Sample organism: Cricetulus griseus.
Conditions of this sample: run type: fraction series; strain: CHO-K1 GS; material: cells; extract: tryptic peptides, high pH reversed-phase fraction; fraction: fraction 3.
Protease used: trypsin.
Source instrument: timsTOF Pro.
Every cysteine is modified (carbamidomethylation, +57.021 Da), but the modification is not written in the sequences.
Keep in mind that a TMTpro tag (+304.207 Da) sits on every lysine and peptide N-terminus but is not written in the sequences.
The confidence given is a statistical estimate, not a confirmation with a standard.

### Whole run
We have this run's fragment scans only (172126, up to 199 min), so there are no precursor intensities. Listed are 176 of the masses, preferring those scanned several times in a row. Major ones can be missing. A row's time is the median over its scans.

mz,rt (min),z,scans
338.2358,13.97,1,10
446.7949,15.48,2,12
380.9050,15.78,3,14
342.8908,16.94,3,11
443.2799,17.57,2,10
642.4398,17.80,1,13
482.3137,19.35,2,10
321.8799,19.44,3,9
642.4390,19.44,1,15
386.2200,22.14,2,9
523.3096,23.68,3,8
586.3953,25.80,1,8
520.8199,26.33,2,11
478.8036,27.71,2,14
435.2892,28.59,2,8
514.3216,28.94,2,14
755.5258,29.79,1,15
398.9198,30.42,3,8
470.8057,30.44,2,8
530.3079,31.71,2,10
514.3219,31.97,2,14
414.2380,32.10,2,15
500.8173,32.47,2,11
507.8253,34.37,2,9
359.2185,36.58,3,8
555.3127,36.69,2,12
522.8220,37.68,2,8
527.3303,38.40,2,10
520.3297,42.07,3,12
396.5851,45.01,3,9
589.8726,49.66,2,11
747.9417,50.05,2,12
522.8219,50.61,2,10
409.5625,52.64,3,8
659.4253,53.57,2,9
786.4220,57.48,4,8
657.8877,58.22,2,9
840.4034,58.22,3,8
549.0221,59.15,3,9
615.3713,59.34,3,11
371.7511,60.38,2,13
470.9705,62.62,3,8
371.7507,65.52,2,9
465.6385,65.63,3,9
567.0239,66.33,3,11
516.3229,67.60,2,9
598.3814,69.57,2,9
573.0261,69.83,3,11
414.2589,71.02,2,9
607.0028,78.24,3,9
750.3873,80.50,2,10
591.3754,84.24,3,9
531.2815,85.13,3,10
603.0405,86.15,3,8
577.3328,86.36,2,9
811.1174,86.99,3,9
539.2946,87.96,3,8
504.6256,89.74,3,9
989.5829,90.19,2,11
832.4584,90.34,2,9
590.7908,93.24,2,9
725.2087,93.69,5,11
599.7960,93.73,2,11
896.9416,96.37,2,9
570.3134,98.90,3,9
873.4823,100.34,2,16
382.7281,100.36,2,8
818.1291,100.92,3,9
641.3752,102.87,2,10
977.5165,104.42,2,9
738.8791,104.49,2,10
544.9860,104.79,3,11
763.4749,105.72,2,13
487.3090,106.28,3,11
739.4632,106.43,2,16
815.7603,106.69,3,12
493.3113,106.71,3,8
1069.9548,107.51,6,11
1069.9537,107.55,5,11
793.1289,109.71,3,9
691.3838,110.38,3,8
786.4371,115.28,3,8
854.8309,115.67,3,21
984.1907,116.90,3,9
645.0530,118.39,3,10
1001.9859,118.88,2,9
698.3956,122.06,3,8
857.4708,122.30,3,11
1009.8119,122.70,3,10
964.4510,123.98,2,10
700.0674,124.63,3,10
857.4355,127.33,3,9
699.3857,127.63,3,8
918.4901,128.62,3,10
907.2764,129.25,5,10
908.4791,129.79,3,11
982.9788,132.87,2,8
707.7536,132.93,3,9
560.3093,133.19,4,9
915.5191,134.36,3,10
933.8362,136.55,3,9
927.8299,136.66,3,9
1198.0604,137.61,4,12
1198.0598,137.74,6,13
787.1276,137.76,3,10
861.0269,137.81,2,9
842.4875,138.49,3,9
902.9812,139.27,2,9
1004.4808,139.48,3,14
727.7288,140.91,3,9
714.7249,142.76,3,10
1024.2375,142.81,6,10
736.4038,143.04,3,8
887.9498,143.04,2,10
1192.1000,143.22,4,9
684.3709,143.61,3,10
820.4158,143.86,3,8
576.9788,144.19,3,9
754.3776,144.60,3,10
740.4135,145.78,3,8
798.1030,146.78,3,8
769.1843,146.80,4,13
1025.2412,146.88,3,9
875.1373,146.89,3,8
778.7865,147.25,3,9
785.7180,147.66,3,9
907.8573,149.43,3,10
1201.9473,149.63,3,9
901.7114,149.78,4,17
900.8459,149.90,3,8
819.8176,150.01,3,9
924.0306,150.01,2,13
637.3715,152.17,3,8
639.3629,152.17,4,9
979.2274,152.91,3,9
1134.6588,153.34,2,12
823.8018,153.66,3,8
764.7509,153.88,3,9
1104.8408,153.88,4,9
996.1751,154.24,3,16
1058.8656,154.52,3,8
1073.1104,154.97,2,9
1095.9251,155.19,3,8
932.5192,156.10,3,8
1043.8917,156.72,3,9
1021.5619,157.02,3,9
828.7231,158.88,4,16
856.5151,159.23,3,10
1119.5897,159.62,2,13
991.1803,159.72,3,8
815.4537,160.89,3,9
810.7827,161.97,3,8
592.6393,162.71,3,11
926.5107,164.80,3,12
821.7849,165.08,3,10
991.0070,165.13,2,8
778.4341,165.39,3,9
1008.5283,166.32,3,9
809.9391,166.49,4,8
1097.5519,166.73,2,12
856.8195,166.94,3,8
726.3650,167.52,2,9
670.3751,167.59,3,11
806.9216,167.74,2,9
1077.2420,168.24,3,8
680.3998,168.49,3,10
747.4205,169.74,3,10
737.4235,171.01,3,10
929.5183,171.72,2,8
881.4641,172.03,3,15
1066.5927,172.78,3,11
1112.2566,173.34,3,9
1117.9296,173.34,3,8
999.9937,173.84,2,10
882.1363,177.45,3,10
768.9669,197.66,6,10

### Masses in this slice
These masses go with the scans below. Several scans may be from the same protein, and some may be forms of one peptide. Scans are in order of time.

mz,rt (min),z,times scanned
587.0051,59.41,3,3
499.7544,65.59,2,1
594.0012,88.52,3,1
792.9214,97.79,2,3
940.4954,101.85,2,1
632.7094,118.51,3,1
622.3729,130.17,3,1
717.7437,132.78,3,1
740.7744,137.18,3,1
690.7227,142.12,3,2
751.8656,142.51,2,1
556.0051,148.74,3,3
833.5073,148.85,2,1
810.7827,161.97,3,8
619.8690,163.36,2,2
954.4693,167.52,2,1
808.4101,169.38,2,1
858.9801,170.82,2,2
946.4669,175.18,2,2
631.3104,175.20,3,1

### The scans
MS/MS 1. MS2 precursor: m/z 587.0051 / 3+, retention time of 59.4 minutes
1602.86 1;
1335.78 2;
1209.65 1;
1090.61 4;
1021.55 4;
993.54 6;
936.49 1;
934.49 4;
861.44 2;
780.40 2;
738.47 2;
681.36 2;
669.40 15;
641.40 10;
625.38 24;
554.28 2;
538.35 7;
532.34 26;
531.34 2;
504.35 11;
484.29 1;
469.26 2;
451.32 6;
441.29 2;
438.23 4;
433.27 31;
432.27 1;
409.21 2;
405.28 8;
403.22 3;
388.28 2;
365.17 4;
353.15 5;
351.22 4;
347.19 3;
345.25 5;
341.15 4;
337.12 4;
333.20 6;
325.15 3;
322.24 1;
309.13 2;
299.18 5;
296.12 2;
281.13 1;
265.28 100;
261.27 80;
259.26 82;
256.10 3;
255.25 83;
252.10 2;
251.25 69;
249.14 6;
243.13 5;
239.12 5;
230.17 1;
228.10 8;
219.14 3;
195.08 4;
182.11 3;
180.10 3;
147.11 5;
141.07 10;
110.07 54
Best candidate: QVHPDT[Dehydrated]GISSK, probability 60%; alternatively QVHPD[Dehydrated]TGISSK, probability 30%
The fragments leave the site open.
Source protein: Histone H3.1t (I79_010126, G3HHM2)
Explained peaks under the best match:
ion	m/z
imm. H	110.07
int PDT[Dehydrated]	296.12
int PDT[Dehydrated]G	353.15
a1	405.28
b1	433.27
y1	451.32
a2	504.35
b2	532.34
y2	538.35
y3	625.38
a3	641.40
b3	669.40
y4	738.47
y7	993.54
b7	1021.55
y8	1090.61
y9-H2O	1209.65

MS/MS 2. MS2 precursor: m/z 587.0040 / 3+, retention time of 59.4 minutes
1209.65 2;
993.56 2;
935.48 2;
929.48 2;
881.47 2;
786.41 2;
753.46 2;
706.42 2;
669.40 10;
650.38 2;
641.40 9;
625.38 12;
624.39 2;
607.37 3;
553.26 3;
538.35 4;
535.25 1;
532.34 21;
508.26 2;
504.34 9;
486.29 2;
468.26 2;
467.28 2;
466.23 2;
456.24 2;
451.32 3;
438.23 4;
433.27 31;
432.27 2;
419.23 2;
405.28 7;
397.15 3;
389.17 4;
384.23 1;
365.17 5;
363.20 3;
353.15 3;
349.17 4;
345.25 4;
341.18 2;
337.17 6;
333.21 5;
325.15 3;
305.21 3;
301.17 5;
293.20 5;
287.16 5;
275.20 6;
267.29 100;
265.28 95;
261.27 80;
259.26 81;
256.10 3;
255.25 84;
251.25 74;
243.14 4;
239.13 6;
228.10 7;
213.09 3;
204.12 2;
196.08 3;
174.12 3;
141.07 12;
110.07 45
Best candidate: QVHPDT[Dehydrated]GISSK, probability 70%
Source protein: Histone H3.1t (I79_010126, G3HHM2), if the peptide is right
Explained peaks:
ion	m/z
imm. H	110.07
intact tag	305.21
a1	405.28
b1	433.27
y1	451.32
a2	504.34
b2	532.34
y2	538.35
y3-H2O	607.37
y3	625.38
a3	641.40
b3	669.40
b5	881.47
y7	993.56
y9-H2O	1209.65

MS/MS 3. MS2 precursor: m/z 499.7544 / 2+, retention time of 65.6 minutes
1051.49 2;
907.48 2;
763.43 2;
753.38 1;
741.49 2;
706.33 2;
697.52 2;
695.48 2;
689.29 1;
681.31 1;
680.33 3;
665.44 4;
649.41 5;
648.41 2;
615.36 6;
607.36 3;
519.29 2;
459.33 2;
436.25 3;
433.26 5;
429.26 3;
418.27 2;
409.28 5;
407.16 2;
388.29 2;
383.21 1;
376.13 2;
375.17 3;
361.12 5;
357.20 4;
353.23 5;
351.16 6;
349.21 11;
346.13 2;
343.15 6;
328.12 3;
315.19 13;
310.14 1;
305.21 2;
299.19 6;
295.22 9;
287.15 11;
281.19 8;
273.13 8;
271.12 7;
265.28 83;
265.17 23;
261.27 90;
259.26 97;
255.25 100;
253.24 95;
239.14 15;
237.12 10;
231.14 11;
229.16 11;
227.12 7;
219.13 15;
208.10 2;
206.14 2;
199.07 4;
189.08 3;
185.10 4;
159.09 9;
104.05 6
Best candidate: unassigned

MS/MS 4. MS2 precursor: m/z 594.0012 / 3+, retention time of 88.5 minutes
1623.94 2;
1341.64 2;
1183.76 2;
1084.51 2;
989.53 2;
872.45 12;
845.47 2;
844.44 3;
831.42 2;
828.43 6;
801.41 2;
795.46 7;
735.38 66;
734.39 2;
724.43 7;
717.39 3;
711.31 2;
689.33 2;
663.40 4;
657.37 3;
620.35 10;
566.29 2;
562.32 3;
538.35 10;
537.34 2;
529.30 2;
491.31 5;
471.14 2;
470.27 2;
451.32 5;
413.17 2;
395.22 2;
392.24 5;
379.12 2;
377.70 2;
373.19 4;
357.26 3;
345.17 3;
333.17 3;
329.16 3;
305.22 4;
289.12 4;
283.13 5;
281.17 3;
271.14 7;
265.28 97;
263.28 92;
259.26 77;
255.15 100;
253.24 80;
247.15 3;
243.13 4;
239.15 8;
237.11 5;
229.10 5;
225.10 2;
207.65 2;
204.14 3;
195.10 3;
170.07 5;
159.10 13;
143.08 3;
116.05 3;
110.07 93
Best candidate: SVEDHLAWSK, probability 99%
Source protein: Peroxiredoxin-6 (Prdx6, A0A8C2LBB3)
Explained peaks:
ion	m/z
imm. H	110.07
b1	392.24
y1	451.32
b2	491.31
y2	538.35
b3	620.35
y3	724.43
b4	735.38
y4	795.46
a5	844.44
b5	872.45

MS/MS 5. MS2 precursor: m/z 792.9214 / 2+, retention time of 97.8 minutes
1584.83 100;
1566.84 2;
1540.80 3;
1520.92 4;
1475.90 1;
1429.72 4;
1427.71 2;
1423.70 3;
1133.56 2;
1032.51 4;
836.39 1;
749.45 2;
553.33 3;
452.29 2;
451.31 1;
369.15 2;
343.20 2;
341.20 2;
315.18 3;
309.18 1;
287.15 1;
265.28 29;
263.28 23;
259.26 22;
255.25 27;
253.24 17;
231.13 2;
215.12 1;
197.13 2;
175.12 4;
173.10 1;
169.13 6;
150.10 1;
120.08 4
Best candidate: FTPVCTTELGR, probability 85%
Source protein: Peroxiredoxin-6 (Prdx6, A0A8C2LBB3)
Explained peaks:
ion	m/z
imm. F	120.08
y1	175.12
b2	553.33
b4	749.45
y7	836.39
y9	1032.51
y10	1133.56
precursor	1584.83

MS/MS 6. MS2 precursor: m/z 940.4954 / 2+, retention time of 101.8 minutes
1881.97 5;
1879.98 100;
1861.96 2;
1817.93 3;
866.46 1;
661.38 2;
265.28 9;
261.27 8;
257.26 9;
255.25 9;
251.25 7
Best candidate: GDLAPNFEANTTIGR, probability 60%
Source protein: Peroxiredoxin-6 (Prdx6, A0A8C2LBB3), if the peptide is right
Explained peaks:
ion	m/z
b4	661.38
precursor	1879.98

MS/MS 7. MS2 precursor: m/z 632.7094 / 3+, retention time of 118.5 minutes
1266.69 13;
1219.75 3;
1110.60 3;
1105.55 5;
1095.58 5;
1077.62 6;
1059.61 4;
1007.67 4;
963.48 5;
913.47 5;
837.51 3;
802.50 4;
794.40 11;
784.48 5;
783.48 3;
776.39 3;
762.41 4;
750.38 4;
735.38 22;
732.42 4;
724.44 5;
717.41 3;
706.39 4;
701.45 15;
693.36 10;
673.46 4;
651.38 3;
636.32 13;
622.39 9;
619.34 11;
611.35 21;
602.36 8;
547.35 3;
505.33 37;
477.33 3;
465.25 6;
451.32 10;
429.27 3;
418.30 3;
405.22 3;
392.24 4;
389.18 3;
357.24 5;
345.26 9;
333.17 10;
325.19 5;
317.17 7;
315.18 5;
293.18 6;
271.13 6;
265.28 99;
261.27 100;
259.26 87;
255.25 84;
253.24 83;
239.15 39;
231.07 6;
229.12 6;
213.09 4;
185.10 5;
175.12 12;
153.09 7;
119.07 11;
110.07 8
Best candidate: SIPVTQELICK, probability 90%
Source protein: Inositol 1,4,5-trisphosphate receptor (Itpr1, A0A9J7H4X9)
Explained peaks:
ion	m/z
b1	392.24
y1	451.32
a2	477.33
b2	505.33
y2	611.35
a4	673.46
b4	701.45
y3	724.44
b5-H2O	784.48
b5	802.50
y4	837.51
b7	1059.61

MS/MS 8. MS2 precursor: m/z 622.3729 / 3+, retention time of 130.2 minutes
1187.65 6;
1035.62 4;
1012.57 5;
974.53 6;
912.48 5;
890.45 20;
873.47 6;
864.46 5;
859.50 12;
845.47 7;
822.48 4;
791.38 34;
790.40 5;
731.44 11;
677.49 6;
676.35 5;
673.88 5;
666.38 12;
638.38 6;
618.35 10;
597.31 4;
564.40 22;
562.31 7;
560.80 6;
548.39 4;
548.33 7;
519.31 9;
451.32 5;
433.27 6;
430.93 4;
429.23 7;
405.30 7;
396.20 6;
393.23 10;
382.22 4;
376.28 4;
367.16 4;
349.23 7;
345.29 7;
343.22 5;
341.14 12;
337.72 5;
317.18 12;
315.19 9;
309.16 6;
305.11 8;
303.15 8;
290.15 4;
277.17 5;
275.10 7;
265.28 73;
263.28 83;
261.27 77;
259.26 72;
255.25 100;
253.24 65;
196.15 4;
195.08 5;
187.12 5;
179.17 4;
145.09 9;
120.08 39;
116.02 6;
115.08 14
Best candidate: QENDVINAILK, probability 90%
Source protein: Ral GTPase-activating protein subunit alpha-1 isoform X8 (Ralgapa1, A0A9J7H1S6)
Explained peaks:
ion	m/z
b1	433.27
y1	451.32
b2	562.31
y2	564.40
b3	676.35
y3	677.49
b4	791.38
b5	890.45
Probably co-isolated: VDFPQDQLTALTGR (3+), giving b2 519.31, y6 618.35, b3 666.38, y7 731.44, y9 974.53

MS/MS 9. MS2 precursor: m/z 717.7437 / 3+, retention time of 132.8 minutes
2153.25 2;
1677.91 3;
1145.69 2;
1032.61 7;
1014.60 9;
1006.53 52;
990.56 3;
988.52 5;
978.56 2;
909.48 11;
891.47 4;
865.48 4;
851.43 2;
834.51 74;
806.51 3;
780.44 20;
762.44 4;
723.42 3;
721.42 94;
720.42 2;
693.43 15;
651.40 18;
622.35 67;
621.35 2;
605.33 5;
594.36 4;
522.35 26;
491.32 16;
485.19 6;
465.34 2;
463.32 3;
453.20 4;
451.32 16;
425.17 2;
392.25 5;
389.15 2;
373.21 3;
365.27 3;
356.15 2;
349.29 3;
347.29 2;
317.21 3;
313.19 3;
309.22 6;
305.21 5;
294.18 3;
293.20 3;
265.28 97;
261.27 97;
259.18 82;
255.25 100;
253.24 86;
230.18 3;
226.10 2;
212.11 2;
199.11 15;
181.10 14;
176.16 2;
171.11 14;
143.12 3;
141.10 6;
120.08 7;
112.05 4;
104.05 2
Best candidate: SVMVLPTIPEEEAK, probability 99%
Source protein: Peroxiredoxin-6 (Prdx6, A0A8C2LBB3)
Explained peaks:
ion	m/z
imm. M	104.05
int PT-CO	171.11
int PT-H2O	181.10
int PT	199.11
intact tag	305.21
int PEE	356.15
b1	392.25
y1	451.32
a2	463.32
b2	491.32
y2	522.35
a3	594.36
b3	622.35
y3	651.40
a4	693.43
b4	721.42
y4	780.44
a5	806.51
b5	834.51
y5-H2O	891.47
y5	909.48
y6-H2O	988.52
y6	1006.53
b7-H2O	1014.60
b7	1032.61
b8	1145.69

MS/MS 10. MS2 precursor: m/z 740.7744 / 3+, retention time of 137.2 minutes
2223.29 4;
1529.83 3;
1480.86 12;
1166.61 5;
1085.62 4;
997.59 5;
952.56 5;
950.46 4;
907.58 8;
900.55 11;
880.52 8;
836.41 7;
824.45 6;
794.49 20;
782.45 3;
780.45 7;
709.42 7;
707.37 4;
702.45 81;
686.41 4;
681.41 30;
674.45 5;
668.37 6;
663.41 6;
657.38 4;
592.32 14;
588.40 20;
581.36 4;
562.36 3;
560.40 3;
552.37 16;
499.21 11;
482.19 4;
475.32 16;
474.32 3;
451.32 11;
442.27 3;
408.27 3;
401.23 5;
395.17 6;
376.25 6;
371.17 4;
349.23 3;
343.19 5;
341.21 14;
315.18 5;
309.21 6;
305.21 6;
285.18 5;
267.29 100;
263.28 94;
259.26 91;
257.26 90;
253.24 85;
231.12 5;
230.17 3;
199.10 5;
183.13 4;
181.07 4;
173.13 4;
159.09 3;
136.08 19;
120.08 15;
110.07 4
Best candidate: AVLNPTNADILIETK, probability 99%
Source protein: Inositol 1,4,5-trisphosphate receptor (Itpr1, A0A9J7H4X9)
Explained peaks:
ion	m/z
intact tag	305.21
y3(2+)	341.21
b1	376.25
y1	451.32
b2	475.32
int PTNAD	499.21
y2	552.37
a3	560.40
b3	588.40
y3-H2O	663.41
a4	674.45
y3	681.41
b4	702.45
y4	794.49
b6	900.55
y5	907.58
b8	1085.62

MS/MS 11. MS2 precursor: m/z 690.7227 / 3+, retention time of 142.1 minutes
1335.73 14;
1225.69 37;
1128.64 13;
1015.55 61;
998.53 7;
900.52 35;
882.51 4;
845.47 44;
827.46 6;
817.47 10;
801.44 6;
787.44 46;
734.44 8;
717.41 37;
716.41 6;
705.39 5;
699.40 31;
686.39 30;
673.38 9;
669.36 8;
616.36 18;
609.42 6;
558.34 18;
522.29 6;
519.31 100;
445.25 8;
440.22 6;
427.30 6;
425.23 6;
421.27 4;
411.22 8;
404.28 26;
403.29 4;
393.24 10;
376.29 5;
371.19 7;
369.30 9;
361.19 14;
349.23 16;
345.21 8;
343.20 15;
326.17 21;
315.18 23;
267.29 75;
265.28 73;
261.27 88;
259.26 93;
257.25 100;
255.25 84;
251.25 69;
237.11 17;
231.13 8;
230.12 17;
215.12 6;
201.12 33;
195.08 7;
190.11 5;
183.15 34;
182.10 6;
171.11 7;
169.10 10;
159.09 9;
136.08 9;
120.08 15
Best candidate: VDPTQPIDLTQLVNGR, probability 99%
Source protein: Large ribosomal subunit protein uL15m (Mrpl15, A0A3L7I9A7)
Explained peaks:
ion	m/z
int PID	326.17
int LTQ	343.20
a1	376.29
b1	404.28
y4	445.25
b2	519.31
y5	558.34
b3	616.36
y6-NH3	669.36
y6	686.39
b4-H2O	699.40
b4	717.41
y7	787.44
a5	817.47
b5-H2O	827.46
b5	845.47
y8-H2O	882.51
y8	900.52
y9-NH3	998.53
y9	1015.55
y10	1128.64
y11	1225.69
y12-H2O	1335.73

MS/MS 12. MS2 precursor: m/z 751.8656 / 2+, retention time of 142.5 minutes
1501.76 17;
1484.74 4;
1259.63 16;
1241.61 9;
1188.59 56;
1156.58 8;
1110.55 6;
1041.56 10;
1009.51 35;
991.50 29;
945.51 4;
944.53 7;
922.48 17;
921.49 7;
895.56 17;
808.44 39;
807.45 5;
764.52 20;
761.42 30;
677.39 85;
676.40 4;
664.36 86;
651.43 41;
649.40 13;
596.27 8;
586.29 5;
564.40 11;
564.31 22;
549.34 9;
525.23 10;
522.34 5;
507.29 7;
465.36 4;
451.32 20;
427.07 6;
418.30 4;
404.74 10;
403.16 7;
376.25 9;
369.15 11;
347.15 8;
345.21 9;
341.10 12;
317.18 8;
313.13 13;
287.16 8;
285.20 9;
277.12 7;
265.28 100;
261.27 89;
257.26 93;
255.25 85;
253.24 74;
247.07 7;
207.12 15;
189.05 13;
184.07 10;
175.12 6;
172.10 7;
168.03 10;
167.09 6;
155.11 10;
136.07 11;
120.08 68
Best candidate: AMGIMNSFVND, probability 99%
Source protein: Histone H3.1t (I79_010126, G3HHM2)
Explained peaks:
ion	m/z
imm. F	120.08
y3	347.15
b1	376.25
b2	507.29
b3	564.31
a4	649.40
b4	677.39
b5	808.44
b6	922.48
b7-H2O	991.50
b7	1009.51
b8	1156.58

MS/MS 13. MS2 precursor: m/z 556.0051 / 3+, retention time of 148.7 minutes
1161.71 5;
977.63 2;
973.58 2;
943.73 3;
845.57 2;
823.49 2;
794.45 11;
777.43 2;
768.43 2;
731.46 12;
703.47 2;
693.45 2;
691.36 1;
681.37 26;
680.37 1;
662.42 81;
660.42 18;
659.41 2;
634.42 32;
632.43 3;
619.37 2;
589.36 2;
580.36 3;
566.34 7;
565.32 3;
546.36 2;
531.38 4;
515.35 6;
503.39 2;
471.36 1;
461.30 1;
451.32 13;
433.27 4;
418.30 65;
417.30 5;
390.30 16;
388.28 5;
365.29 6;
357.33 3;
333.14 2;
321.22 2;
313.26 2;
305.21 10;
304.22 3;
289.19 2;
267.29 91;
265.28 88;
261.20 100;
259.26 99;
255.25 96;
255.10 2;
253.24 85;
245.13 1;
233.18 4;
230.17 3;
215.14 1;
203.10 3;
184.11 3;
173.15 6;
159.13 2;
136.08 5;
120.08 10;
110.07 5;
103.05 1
Best candidate: LPFPIIDDK, probability 99%
Source protein: Peroxiredoxin-6 (Prdx6, A0A8C2LBB3)
Explained peaks:
ion	m/z
imm. F	120.08
intact tag	305.21
a1	390.30
b1	418.30
y1	451.32
b2	515.35
y2	566.34
a3	634.42
b3	662.42
y3	681.37
y4-NH3	777.43
y4	794.45

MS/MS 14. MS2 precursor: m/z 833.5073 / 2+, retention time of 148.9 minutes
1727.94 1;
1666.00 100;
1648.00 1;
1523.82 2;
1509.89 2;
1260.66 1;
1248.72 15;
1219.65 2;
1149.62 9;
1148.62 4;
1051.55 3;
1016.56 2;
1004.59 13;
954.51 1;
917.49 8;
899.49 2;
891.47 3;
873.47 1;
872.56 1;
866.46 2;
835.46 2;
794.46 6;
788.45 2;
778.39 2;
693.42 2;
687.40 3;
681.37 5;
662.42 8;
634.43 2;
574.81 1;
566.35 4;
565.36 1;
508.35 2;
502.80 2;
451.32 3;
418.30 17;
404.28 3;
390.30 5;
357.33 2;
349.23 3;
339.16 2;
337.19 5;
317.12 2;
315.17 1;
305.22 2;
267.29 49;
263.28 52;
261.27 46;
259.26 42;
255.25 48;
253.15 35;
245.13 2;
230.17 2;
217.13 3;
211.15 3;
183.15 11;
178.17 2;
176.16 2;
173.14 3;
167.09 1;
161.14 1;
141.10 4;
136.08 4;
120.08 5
The same neutral mass as scan 13, in a different charge state and at about the same time. The peaks in common include that scan's b1, b3, y1, y2, y3 and y4.
Best candidate: LPFPIIDDK, probability 90%
Source protein: Peroxiredoxin-6 (Prdx6, A0A8C2LBB3)
Explained peaks:
ion	m/z
imm. F	120.08
intact tag	305.22
a1	390.30
b1	418.30
y1	451.32
y6(2+)	502.80
y2	566.35
a3	634.43
b3	662.42
y3	681.37
y4	794.46
b5	872.56
y6	1004.59
y8	1248.72
precursor	1666.00
Probably co-isolated: VPADTEVVCAPPAAYIDFVR (3+), giving b4 687.40, b5 788.45, b6 917.49, b7 1016.56, y9 1051.55, y11 1219.65

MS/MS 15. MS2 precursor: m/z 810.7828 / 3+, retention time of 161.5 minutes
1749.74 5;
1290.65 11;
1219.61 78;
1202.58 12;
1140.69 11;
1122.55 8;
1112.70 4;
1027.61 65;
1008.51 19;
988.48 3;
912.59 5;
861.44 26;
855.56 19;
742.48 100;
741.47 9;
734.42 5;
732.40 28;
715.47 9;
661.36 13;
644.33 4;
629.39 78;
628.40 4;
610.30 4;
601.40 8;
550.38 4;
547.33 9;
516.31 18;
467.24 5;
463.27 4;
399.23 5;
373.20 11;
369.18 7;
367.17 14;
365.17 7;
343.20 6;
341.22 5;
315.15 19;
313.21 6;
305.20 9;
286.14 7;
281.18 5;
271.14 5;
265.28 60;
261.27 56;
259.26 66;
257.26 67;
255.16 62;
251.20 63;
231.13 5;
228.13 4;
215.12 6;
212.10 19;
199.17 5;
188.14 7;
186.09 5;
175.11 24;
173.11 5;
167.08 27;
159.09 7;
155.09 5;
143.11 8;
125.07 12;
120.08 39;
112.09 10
Best candidate: PGGLLLGDLAPNFEANTTIGR, probability 99%
Source protein: Peroxiredoxin-6 (Prdx6, A0A8C2LBB3)
Explained peaks:
ion	m/z
imm. F	120.08
int AN	186.09
y2-NH3	215.12
int GGL	228.13
int GGLL	341.22
int LLGD	399.23
b3	516.31
y11(2+)	610.30
b4	629.39
y6-NH3	644.33
y6	661.36
y7	732.40
b5	742.48
b6	855.56
y8	861.44
b7	912.59
y9	1008.51
b8	1027.61
a9	1112.70
y10	1122.55
b9	1140.69
y11-NH3	1202.58
y11	1219.61
y12	1290.65

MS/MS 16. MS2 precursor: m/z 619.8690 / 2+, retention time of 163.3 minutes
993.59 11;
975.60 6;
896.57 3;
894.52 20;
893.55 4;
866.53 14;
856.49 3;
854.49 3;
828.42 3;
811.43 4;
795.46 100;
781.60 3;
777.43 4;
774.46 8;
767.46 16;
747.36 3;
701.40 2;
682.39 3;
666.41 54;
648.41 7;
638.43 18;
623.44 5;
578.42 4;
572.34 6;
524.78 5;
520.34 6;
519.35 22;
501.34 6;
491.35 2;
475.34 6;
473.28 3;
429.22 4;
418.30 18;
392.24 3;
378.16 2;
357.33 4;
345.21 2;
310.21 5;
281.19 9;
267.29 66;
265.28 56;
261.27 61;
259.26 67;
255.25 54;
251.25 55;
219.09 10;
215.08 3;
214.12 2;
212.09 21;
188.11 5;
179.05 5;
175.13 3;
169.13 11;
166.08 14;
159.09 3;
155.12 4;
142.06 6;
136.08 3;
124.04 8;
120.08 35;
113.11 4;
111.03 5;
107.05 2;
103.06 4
Best candidate: LTFEVVNL, probability 95%
Source protein: Inositol 1,4,5-trisphosphate receptor (Itpr1, A0A9J7H4X9)
Explained peaks:
ion	m/z
imm. F	120.08
y3	345.21
int TFE	378.16
b1	418.30
a2	491.35
b2-H2O	501.34
b2	519.35
a3	638.43
b3-H2O	648.41
b3	666.41
a4	767.46
b4	795.46
a5	866.53
b5	894.52
b6	993.59

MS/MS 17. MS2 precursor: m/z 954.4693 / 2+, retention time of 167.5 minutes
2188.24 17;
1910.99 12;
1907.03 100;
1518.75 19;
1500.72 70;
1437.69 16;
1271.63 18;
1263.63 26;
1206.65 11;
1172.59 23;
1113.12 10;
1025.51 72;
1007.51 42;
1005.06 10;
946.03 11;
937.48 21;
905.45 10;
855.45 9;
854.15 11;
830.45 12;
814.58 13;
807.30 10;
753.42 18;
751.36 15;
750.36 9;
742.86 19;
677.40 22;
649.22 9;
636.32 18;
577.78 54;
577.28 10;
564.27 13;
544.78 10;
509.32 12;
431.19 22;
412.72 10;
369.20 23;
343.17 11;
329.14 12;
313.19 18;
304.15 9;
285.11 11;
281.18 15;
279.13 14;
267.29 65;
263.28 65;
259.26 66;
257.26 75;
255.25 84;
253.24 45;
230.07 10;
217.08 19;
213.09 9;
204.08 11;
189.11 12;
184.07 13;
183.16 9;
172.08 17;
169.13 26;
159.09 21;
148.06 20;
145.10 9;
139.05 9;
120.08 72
Best candidate: AMGIM[Oxidation]NSFVNDIFE, probability 65%
Source protein: Histone H3.1t (I79_010126, G3HHM2), if the peptide is right
Explained peaks:
ion	m/z
y1	148.06
b4	677.40
b7-H2O	1007.51
b7	1025.51
b8	1172.59
b9	1271.63
b11	1500.72

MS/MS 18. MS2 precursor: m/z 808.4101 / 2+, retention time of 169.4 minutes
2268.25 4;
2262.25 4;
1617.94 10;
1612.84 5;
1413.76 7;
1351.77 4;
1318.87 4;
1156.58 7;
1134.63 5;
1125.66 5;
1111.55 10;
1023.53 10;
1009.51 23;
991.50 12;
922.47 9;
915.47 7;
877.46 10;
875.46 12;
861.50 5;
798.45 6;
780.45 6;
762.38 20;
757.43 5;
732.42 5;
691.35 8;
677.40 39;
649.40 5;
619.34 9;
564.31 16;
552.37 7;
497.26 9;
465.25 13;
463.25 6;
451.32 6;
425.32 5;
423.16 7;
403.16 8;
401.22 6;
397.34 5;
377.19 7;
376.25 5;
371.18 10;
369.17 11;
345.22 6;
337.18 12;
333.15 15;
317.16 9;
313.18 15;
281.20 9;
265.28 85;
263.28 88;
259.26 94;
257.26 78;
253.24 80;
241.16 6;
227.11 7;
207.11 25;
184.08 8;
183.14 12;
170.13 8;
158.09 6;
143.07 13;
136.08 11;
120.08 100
Against scan 12, this peptide measures about 113.09 Da heavier. Shared peaks include scan 12's b1, b3, b4, b6, b7 and b8.
Best candidate: AMGIMNSFVNDI, probability 70%
Source protein: Histone H3.1t (I79_010126, G3HHM2), if the peptide is right
Explained peaks:
ion	m/z
imm. F	120.08
b1	376.25
b3	564.31
a4	649.40
b4	677.40
b6	922.47
b7-H2O	991.50
b7	1009.51
b8	1156.58

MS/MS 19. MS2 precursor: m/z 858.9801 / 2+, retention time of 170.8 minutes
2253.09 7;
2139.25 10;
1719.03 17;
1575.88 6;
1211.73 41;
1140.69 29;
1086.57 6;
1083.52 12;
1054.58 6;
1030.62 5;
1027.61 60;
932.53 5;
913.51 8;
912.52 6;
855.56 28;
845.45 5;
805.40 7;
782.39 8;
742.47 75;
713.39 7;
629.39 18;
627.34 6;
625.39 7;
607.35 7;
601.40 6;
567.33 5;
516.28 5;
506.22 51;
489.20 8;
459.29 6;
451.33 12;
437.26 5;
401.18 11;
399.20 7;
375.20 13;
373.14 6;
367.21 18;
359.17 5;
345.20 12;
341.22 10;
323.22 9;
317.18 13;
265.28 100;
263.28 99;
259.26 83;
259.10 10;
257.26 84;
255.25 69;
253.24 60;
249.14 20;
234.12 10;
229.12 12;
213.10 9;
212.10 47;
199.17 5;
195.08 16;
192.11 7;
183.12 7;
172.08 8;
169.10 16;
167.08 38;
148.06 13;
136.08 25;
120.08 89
Relative to scan 15, the neutral mass is about 713.38 Da lighter. Shared peaks include scan 15's b4, b5, b6, b8 and b9. Moved by the same mass: scan 15's y8 to 148.06 (y1 here), y11 to 506.22 (y4 here).
Best candidate: PGGLLLGDLAPNFE, probability 99%
Source protein: Peroxiredoxin-6 (Prdx6, A0A8C2LBB3)
Explained peaks:
ion	m/z
imm. F	120.08
y1	148.06
int GGLL	341.22
int PNF	359.17
y4-NH3	489.20
y4	506.22
a4	601.40
b4	629.39
b5	742.47
b6	855.56
b8	1027.61
b9	1140.69
b10	1211.73

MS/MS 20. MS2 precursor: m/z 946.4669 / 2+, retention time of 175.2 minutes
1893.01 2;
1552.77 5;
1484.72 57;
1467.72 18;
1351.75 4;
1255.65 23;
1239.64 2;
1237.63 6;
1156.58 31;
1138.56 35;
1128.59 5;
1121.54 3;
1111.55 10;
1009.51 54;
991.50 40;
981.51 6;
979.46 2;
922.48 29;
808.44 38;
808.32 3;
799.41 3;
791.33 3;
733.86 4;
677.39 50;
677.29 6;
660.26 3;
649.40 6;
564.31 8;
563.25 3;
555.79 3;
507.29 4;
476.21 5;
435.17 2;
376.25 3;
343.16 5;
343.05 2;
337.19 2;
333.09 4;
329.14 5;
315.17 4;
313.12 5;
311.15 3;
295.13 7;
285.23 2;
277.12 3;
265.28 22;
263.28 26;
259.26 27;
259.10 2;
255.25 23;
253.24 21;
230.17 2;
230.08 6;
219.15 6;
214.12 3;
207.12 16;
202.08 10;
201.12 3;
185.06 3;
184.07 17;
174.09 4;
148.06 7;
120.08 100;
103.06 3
Against scan 12, the neutral mass is about 389.20 Da heavier. Recurring here: that scan's b1, b2, b3, b4, b5, b6, b7 and b8.
Best candidate: AMGIMNSFVNDIFE, probability 99%
Source protein: Histone H3.1t (I79_010126, G3HHM2)
Explained peaks:
ion	m/z
imm. F	120.08
y1	148.06
int NS-CO	174.09
int NS-H2O	184.07
int NS	202.08
int VN	214.12
int ND	230.08
y2-H2O	277.12
y2	295.13
int VND	329.14
int NDI	343.16
b1	376.25
int FVND	476.21
b2	507.29
b3	564.31
a4	649.40
b4	677.39
b5	808.44
b6	922.48
a7	981.51
b7-H2O	991.50
b7	1009.51
a8	1128.59
b8-H2O	1138.56
b8	1156.58
b9-H2O	1237.63
b9	1255.65
b11	1484.72

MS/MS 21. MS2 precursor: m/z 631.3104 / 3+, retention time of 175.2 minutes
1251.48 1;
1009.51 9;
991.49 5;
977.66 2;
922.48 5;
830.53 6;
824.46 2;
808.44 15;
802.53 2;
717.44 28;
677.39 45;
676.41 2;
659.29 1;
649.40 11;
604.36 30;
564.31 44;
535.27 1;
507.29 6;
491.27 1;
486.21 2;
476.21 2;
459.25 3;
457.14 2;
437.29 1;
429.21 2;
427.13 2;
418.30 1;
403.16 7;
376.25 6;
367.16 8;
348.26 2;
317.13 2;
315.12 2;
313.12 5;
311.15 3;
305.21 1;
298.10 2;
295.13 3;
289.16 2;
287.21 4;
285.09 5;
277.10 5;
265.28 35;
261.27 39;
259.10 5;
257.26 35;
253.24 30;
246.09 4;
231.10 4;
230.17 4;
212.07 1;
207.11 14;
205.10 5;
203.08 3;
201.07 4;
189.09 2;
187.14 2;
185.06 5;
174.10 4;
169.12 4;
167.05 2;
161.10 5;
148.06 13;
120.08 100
The same neutral mass as scan 20, at another charge and at about the same time. The peaks in common include scan 20's b2, b3, b4, b5, b6, b7, y1 and y2.
Best candidate: AMGIMNSFVNDIFE, probability 99%
Source protein: Histone H3.1t (I79_010126, G3HHM2)
Explained peaks:
ion	m/z
imm. F	120.08
y1	148.06
int MN	246.09
y2	295.13
a1	348.26
b1	376.25
int FVND	476.21
b2	507.29
b3	564.31
a4	649.40
b4	677.39
b5	808.44
b6	922.48
b7-H2O	991.49
b7	1009.51

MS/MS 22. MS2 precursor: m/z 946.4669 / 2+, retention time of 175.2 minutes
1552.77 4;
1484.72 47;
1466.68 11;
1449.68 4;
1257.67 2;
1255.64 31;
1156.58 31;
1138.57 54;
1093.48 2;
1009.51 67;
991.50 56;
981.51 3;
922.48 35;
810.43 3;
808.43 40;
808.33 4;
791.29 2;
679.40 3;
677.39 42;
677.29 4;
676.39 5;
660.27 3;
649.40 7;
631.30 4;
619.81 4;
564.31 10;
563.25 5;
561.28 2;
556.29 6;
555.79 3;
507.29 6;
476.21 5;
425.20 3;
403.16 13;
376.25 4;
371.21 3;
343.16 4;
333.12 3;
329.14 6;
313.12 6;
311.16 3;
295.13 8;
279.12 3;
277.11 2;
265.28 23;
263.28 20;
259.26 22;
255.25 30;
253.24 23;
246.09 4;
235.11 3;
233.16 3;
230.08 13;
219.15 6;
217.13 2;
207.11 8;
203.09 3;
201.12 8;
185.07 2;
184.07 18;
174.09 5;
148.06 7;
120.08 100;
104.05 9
The same precursor as scan 20 and at about the same time. The peaks in common include scan 20's b5, b6, b7, b8, b9, b11, y1 and y2.
Best candidate: AMGIMNSFVNDIFE, probability 99%
Source protein: Histone H3.1t (I79_010126, G3HHM2)
Explained peaks:
ion	m/z
imm. M	104.05
imm. F	120.08
y1	148.06
int SF-CO	207.11
int ND	230.08
int SF	235.11
int MN	246.09
y2	295.13
int VND	329.14
int MNS	333.12
int NDI	343.16
b1	376.25
int FVND	476.21
b2	507.29
b3	564.31
a4	649.40
b4	677.39
b5	808.43
b6	922.48
a7	981.51
b7-H2O	991.50
b7	1009.51
b8-H2O	1138.57
b8	1156.58
b9	1255.64
b11	1484.72

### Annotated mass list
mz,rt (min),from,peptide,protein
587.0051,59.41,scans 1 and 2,QVHPDT[Dehydrated]GISSK (uncertain),"Histone H3.1t (G3HHM2), if the peptide is right"
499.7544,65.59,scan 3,unlabelled,-
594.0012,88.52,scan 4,SVEDHLAWSK,Prdx6
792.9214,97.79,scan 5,FTPVCTTELGR,Prdx6
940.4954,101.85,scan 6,GDLAPNFEANTTIGR (uncertain),"Prdx6, if the peptide is right"
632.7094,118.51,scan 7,SIPVTQELICK,Itpr1
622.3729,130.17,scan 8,QENDVINAILK,Ralgapa1
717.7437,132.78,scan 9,SVMVLPTIPEEEAK,Prdx6
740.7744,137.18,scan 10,AVLNPTNADILIETK,Itpr1
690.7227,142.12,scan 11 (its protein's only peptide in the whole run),VDPTQPIDLTQLVNGR,Mrpl15 (rests on one peptide)
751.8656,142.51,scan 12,AMGIMNSFVND,Histone H3.1t (G3HHM2)
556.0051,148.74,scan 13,LPFPIIDDK,Prdx6
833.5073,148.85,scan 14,LPFPIIDDK,Prdx6
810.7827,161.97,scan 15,PGGLLLGDLAPNFEANTTIGR,Prdx6
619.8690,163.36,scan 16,LTFEVVNL,Itpr1
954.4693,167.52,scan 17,AMGIM[Oxidation]NSFVNDIFE (uncertain),"Histone H3.1t (G3HHM2), if the peptide is right"
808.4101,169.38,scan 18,AMGIMNSFVNDI (uncertain),"Histone H3.1t (G3HHM2), if the peptide is right"
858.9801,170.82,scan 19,PGGLLLGDLAPNFE,Prdx6
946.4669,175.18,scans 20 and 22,AMGIMNSFVNDIFE,Histone H3.1t (G3HHM2)
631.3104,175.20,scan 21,AMGIMNSFVNDIFE,Histone H3.1t (G3HHM2)

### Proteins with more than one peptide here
- Scans 1, 12, 20, 21 and 22: 3 peptides of Histone H3.1t (I79_010126, G3HHM2). These scans cover residues 48-72 of its 320 residues. Scans 2, 17 and 18 may belong here too.
- Scans 4, 5, 9, 13, 14, 15 and 19: 6 peptides of Peroxiredoxin-6 (Prdx6, A0A8C2LBB3). These scans cover residues 2-22, 43-53, 75-84, 98-106 and 186-199 of its 224 residues. Scan 6 may belong here too.
- Scans 7, 10 and 16: 3 peptides of Inositol 1,4,5-trisphosphate receptor (Itpr1, A0A9J7H4X9). These scans cover residues 644-669 and 862-869 of its 2747 residues.